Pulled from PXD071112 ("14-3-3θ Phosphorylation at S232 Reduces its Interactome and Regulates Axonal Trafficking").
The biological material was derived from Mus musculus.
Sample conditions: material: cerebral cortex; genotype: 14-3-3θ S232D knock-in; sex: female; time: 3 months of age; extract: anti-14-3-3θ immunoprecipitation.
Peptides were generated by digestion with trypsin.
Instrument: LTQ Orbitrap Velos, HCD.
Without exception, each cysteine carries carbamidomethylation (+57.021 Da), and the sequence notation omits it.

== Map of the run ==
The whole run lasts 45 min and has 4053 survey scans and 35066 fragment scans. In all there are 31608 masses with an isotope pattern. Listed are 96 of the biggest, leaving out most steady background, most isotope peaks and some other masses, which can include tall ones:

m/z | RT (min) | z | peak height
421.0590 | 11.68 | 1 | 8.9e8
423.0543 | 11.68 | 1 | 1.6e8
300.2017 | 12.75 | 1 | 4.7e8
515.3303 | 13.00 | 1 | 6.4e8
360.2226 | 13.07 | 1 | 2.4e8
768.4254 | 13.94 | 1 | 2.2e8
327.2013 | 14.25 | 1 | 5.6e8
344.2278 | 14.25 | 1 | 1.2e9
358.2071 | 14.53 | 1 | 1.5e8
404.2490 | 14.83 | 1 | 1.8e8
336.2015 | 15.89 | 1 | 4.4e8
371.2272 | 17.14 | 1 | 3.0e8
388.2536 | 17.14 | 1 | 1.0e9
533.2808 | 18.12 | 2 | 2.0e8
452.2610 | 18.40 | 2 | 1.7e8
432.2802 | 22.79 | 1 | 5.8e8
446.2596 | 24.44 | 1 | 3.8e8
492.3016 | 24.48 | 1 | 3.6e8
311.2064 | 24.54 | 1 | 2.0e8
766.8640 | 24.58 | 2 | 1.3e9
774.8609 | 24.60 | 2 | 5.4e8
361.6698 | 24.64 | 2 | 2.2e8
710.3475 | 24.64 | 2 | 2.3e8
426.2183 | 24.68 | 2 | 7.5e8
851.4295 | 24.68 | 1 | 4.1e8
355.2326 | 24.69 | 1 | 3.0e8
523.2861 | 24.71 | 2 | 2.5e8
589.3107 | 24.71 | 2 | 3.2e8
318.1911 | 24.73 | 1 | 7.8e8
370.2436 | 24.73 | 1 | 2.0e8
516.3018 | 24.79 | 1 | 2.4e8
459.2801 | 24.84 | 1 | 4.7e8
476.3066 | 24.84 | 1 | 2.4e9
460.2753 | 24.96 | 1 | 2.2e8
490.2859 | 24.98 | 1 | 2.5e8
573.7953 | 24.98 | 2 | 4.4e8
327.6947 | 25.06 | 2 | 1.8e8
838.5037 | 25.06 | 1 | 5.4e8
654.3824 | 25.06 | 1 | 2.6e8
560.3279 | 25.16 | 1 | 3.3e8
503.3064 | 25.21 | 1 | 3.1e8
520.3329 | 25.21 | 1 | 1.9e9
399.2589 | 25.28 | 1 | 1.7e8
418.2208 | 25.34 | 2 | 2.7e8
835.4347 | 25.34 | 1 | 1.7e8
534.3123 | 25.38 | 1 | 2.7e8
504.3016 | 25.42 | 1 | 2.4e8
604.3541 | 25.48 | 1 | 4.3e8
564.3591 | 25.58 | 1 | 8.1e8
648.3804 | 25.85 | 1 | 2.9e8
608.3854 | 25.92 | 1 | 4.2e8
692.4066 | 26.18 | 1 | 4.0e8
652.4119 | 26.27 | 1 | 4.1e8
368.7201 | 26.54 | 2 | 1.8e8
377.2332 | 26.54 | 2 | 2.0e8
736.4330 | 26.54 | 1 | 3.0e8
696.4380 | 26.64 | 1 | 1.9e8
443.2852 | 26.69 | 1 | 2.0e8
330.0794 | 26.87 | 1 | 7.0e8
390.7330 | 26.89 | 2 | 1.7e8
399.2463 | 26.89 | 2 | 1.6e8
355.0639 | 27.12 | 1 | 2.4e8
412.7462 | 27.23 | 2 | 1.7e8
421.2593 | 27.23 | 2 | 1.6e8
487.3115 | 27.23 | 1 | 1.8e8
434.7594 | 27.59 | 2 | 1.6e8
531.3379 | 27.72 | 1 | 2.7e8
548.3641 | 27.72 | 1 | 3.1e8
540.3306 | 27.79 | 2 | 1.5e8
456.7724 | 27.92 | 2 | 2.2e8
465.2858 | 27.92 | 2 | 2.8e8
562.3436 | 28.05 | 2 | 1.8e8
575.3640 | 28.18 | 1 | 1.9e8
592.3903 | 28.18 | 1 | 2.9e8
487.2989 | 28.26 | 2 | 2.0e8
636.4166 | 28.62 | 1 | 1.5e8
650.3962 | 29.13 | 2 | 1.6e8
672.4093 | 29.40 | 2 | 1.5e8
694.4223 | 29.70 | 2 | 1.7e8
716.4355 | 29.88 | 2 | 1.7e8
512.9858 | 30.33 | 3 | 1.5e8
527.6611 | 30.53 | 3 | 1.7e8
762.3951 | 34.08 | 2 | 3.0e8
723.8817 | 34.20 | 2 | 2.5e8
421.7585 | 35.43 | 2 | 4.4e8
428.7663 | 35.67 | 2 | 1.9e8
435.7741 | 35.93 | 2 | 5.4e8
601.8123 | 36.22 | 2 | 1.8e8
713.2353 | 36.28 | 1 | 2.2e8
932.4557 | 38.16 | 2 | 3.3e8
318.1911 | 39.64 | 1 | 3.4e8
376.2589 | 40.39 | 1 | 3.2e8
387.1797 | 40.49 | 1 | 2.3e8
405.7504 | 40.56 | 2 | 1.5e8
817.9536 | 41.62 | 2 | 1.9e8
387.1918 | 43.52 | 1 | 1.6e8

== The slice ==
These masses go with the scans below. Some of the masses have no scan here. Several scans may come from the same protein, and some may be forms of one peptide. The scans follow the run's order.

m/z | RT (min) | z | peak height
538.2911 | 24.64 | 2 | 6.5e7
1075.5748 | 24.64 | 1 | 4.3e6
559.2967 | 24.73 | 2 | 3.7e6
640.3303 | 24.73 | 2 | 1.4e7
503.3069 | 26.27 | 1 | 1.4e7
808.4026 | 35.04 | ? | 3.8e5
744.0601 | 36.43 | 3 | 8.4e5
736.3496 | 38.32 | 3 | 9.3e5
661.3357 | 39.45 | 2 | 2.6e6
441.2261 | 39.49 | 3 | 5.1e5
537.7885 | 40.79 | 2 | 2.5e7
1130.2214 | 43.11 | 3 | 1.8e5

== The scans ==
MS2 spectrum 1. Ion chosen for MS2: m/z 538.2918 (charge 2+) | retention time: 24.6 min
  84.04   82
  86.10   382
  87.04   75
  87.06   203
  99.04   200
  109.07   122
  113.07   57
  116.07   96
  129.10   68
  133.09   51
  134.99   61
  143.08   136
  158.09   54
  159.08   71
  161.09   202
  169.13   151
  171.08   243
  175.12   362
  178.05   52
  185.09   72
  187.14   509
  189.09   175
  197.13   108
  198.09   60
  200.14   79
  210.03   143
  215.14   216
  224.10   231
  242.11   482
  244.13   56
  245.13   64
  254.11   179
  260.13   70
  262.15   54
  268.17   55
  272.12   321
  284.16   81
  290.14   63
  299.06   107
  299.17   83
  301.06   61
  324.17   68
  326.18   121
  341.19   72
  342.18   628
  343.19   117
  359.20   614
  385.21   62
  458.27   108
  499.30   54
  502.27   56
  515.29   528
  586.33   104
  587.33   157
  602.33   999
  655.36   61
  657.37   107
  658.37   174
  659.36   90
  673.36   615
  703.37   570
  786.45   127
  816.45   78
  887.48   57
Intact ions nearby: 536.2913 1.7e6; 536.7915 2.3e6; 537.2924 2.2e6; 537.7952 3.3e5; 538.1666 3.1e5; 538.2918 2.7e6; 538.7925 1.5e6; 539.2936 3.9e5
First choice: TSTLASGVPSR
ID confidence: near certain
Annotated peaks: imm. L/I at 86.10, y(1)-NH3 at 158.09, internal AS at 159.08, a(2) at 161.09, internal VP-CO at 169.13, b(2)-H2O at 171.08, y(1) at 175.12, internal PS at 185.09, internal TL-CO at 187.14, b(2) at 189.09, internal VP at 197.13, internal TL at 215.14, internal SGV at 244.13, y(2)-NH3 at 245.13, y(2) at 262.15, b(3)-H2O at 272.12, internal VPS at 284.16, b(3) at 290.14, y(3)-H2O at 341.19, y(3)-NH3 at 342.18, y(3) at 359.20, b(4)-H2O at 385.21, y(4) at 458.27, y(5) at 515.29, y(6) at 602.33, y(7)-H2O at 655.36, y(7) at 673.36, y(8) at 786.45

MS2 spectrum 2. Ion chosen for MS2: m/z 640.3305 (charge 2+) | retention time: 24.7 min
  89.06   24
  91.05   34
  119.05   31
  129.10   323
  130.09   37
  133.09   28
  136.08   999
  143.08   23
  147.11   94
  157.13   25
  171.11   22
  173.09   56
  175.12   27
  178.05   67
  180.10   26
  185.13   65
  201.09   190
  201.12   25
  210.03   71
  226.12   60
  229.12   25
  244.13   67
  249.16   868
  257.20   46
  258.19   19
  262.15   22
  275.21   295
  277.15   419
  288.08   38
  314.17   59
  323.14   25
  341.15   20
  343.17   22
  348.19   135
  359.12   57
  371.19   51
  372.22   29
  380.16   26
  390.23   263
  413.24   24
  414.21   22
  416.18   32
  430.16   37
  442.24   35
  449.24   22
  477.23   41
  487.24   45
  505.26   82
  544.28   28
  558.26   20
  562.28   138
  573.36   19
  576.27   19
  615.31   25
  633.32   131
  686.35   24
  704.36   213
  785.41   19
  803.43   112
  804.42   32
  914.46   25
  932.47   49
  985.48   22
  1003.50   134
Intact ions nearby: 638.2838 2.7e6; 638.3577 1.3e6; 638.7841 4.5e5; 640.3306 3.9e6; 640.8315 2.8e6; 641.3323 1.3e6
First choice: YLAEVAAGDDKK
ID confidence: near certain
Source protein: 14-3-3 protein zeta/delta (Ywhaz, P63101)
Annotated peaks: y(1)-H2O at 129.10, y(1)-NH3 at 130.09, imm. Y at 136.08, internal AA at 143.08, y(1) at 147.11, internal LA-CO at 157.13, internal VA at 171.11, internal AE-CO at 173.09, internal LA at 185.13, internal AE at 201.09, internal EV-CO at 201.12, internal EV at 229.12, a(2) at 249.16, y(2) at 275.21, b(2) at 277.15, internal GDD at 288.08, internal LAE at 314.17, b(3) at 348.19, internal AGDD at 359.12, internal AEVA at 371.19, y(3) at 390.23, internal LAEV at 413.24, internal GDDK at 416.18, a(4) at 449.24, b(4) at 477.23, y(4) at 505.26, y(5)-H2O at 544.28, y(5) at 562.28, y(6)-H2O at 615.31, y(6) at 633.32, y(7)-H2O at 686.35, y(7) at 704.36, y(8)-H2O at 785.41, y(8) at 803.43, y(9)-H2O at 914.46, y(9) at 932.47, y(10) at 1003.50

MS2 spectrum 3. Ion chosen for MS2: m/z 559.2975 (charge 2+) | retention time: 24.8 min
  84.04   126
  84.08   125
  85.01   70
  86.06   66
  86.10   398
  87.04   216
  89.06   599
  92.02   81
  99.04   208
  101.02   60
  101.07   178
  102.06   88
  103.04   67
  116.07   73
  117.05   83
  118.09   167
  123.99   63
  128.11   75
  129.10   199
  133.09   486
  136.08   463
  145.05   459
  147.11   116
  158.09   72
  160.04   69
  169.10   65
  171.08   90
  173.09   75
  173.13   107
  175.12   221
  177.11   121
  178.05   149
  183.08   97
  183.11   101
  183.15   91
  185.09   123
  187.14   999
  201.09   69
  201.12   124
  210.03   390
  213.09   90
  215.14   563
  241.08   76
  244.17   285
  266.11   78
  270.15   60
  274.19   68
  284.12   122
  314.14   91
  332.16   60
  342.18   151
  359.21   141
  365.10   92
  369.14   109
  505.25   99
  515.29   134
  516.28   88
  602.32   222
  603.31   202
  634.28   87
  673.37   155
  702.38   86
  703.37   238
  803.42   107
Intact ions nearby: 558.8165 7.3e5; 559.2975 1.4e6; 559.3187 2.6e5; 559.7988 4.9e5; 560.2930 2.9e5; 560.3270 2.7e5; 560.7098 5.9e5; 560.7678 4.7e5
Relative to scan 1, the neutral mass is about 42.01 Da heavier. The peaks in common include scan 1's y(1), y(3), y(5), y(6) and y(7).
First choice: (+42.01)-TSTLASGVPSR
ID confidence: very likely
Annotated peaks: imm. L/I at 86.10, a(1) at 116.07, y(1)-NH3 at 158.09, y(1) at 175.12, b(2)-H2O at 213.09, b(3)-H2O at 314.14, y(3)-NH3 at 342.18, y(3) at 359.21, y(5) at 515.29, b(5) at 516.28, y(6) at 602.32, b(6) at 603.31, y(7) at 673.37

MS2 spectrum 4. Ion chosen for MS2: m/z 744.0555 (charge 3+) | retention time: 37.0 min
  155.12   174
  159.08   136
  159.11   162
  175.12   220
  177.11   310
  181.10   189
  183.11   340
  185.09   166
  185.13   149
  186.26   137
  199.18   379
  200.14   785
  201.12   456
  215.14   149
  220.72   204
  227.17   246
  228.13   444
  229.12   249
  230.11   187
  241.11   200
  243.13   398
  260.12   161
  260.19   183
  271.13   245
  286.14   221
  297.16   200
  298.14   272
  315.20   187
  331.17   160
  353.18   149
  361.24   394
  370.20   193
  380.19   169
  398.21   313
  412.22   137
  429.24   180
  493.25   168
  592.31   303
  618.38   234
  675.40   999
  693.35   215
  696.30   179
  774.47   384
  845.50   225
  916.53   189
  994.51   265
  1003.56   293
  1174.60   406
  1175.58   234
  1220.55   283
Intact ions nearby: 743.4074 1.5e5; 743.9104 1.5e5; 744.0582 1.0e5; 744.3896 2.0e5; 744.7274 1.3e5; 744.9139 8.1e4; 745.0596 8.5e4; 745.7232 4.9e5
First choice: DIVMTQTPASVSEPVGGTVTIK
ID confidence: likely
Annotated peaks: a(2) at 201.12, b(2) at 229.12, y(2) at 260.19, y(3) at 361.24, internal PVGGT at 412.22, y(6) at 618.38, y(7) at 675.40, y(8) at 774.47

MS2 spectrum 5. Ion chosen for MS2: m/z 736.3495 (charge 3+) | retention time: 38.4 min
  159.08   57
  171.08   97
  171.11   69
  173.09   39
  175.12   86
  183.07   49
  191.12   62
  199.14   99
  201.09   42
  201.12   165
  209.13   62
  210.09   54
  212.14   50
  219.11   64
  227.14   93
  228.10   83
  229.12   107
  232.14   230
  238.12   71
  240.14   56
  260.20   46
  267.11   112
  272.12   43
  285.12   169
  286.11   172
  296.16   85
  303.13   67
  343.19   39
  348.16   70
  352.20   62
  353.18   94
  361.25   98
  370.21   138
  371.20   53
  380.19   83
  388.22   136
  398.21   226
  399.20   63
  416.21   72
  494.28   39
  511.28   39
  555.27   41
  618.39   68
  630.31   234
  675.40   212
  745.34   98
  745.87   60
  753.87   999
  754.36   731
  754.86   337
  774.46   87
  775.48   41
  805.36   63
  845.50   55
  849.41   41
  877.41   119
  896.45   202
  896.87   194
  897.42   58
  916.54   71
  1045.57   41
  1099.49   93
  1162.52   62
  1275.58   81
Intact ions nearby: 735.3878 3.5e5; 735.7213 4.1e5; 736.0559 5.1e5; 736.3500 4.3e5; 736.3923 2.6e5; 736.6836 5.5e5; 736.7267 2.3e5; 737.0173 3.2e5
First choice: GTSGLP(+15.99)GDP(+15.99)GPRGPP(+15.99)GEP(+15.99)GVEGR
ID confidence: long shot
Lower-ranked matches: GTSGLP(+15.99)GDPGPRGP(+15.99)P(+15.99)GEP(+15.99)GVEGR (long shot)
Source protein: Complement C1q subcomponent subunit C (C1qc, Q02105), if the peptide is right
Annotated peaks, assuming the first: b(2) at 159.08, y(1) at 175.12, b(3)-H2O at 228.10, y(2) at 232.14, b(4)-H2O at 285.12, internal P(+15.99)GD at 286.11, b(4) at 303.13, y(7) 2+ at 380.19, a(5) at 388.22, b(5)-H2O at 398.21, b(5) at 416.21, y(15)-NH3 2+ at 745.34, y(15) 2+ at 753.87

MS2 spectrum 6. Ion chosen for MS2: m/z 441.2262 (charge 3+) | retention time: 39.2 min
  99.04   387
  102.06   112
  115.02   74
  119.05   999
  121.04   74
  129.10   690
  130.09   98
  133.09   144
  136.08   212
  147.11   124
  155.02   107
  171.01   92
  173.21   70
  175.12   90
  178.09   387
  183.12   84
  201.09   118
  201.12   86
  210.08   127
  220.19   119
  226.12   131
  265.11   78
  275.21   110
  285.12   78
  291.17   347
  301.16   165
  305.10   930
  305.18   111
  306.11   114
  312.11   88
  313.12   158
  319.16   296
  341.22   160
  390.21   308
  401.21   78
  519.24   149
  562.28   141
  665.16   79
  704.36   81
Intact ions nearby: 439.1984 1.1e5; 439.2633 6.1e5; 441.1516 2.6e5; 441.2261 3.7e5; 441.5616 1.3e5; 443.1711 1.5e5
Compared with scan 2, this peptide measures about 42.01 Da heavier. Recurring here: scan 2's y(1), y(2), y(5) and y(7). Moved by the same mass: scan 2's b(2) to 319.16, b(3) to 390.21, b(4) to 519.24.
First choice: (+42.01)-YLAEVAAGDDKK
ID confidence: very likely
Source protein: 14-3-3 protein zeta/delta (Ywhaz, P63101)
Annotated peaks: imm. E at 102.06, y(1)-H2O at 129.10, y(1)-NH3 at 130.09, imm. Y at 136.08, y(1) at 147.11, a(1) at 178.09, y(2) at 275.21, a(2) at 291.17, b(2)-H2O at 301.16, b(2) at 319.16, b(3) at 390.21, b(4) at 519.24, y(5) at 562.28, y(7) at 704.36

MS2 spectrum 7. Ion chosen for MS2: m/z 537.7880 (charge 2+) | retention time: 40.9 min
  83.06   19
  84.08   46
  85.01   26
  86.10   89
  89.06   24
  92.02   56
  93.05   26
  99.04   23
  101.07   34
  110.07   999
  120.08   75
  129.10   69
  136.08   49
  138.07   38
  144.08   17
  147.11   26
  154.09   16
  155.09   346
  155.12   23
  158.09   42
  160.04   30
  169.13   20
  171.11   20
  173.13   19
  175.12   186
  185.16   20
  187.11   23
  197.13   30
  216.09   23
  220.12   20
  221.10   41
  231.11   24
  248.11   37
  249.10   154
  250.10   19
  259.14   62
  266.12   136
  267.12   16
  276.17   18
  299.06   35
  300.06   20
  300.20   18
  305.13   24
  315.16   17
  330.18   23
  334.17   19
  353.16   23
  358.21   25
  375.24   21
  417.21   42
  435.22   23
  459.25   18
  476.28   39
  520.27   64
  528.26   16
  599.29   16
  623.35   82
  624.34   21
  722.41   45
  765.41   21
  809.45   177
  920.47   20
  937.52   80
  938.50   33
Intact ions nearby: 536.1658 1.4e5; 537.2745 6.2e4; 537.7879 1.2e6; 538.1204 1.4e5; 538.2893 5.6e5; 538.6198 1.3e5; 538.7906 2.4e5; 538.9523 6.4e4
First choice: HQSVFTVTR
ID confidence: near certain
Source protein: Complement C1q subcomponent subunit C (C1qc, Q02105)
Annotated peaks: imm. Q at 101.07, imm. H at 110.07, imm. F at 120.08, y(1)-NH3 at 158.09, y(1) at 175.12, internal SV at 187.11, b(2)-H2O at 248.11, b(2)-NH3 at 249.10, y(2)-NH3 at 259.14, b(2) at 266.12, y(2) at 276.17, internal QSV at 315.16, internal SVF at 334.17, b(3) at 353.16, y(3)-NH3 at 358.21, y(3) at 375.24, internal SVFT at 435.22, y(4)-NH3 at 459.25, y(4) at 476.28, b(5) at 599.29, y(5) at 623.35, y(6) at 722.41, y(7) at 809.45, y(8)-NH3 at 920.47, y(8) at 937.52

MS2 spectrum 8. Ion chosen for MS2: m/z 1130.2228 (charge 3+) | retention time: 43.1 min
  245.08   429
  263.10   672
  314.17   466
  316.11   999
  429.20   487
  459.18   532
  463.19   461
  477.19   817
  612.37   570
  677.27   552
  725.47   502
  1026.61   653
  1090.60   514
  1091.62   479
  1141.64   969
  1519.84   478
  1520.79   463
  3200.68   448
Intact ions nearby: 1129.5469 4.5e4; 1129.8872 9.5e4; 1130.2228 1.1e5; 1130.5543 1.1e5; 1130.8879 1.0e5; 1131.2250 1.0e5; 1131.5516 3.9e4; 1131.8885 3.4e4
First choice: DALAKLIDDYGVEEEPAELPEGTSLTVDNKR at M+1
ID confidence: long shot
Lower-ranked matches: DALAKLIDDYGVEEEPAELPEGTSLTVDN(+0.98)KR (long shot)
Source protein: Transcriptional activator protein Pur-alpha (Pura, P42669), if the peptide is right
Annotated peaks, assuming the first: b(6) at 612.37, y(10) at 1090.60

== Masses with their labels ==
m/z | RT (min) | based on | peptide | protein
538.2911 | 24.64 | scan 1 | TSTLASGVPSR | -
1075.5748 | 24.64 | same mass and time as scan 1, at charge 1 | TSTLASGVPSR | -
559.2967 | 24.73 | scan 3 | (+42.01)-TSTLASGVPSR | -
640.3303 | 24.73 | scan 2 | YLAEVAAGDDKK | Ywhaz
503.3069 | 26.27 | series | probably an ethoxylated polymer, in a series with steps of C2H4O | -
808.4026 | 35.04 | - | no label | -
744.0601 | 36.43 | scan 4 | DIVMTQTPASVSEPVGGTVTIK (uncertain) | -
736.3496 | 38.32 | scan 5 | GTSGLP(+15.99)GDP(+15.99)GPRGPP(+15.99)GEP(+15.99)GVEGR (only a guess) | C1qc, if the peptide is right
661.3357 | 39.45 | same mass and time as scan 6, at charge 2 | (+42.01)-YLAEVAAGDDKK | Ywhaz
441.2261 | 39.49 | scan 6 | (+42.01)-YLAEVAAGDDKK | Ywhaz
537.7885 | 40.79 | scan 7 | HQSVFTVTR | C1qc
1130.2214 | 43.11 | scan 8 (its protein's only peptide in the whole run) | DALAKLIDDYGVEEEPAELPEGTSLTVDNKR at M+1 (only a guess) | Pura, if the peptide is right (rests on one peptide)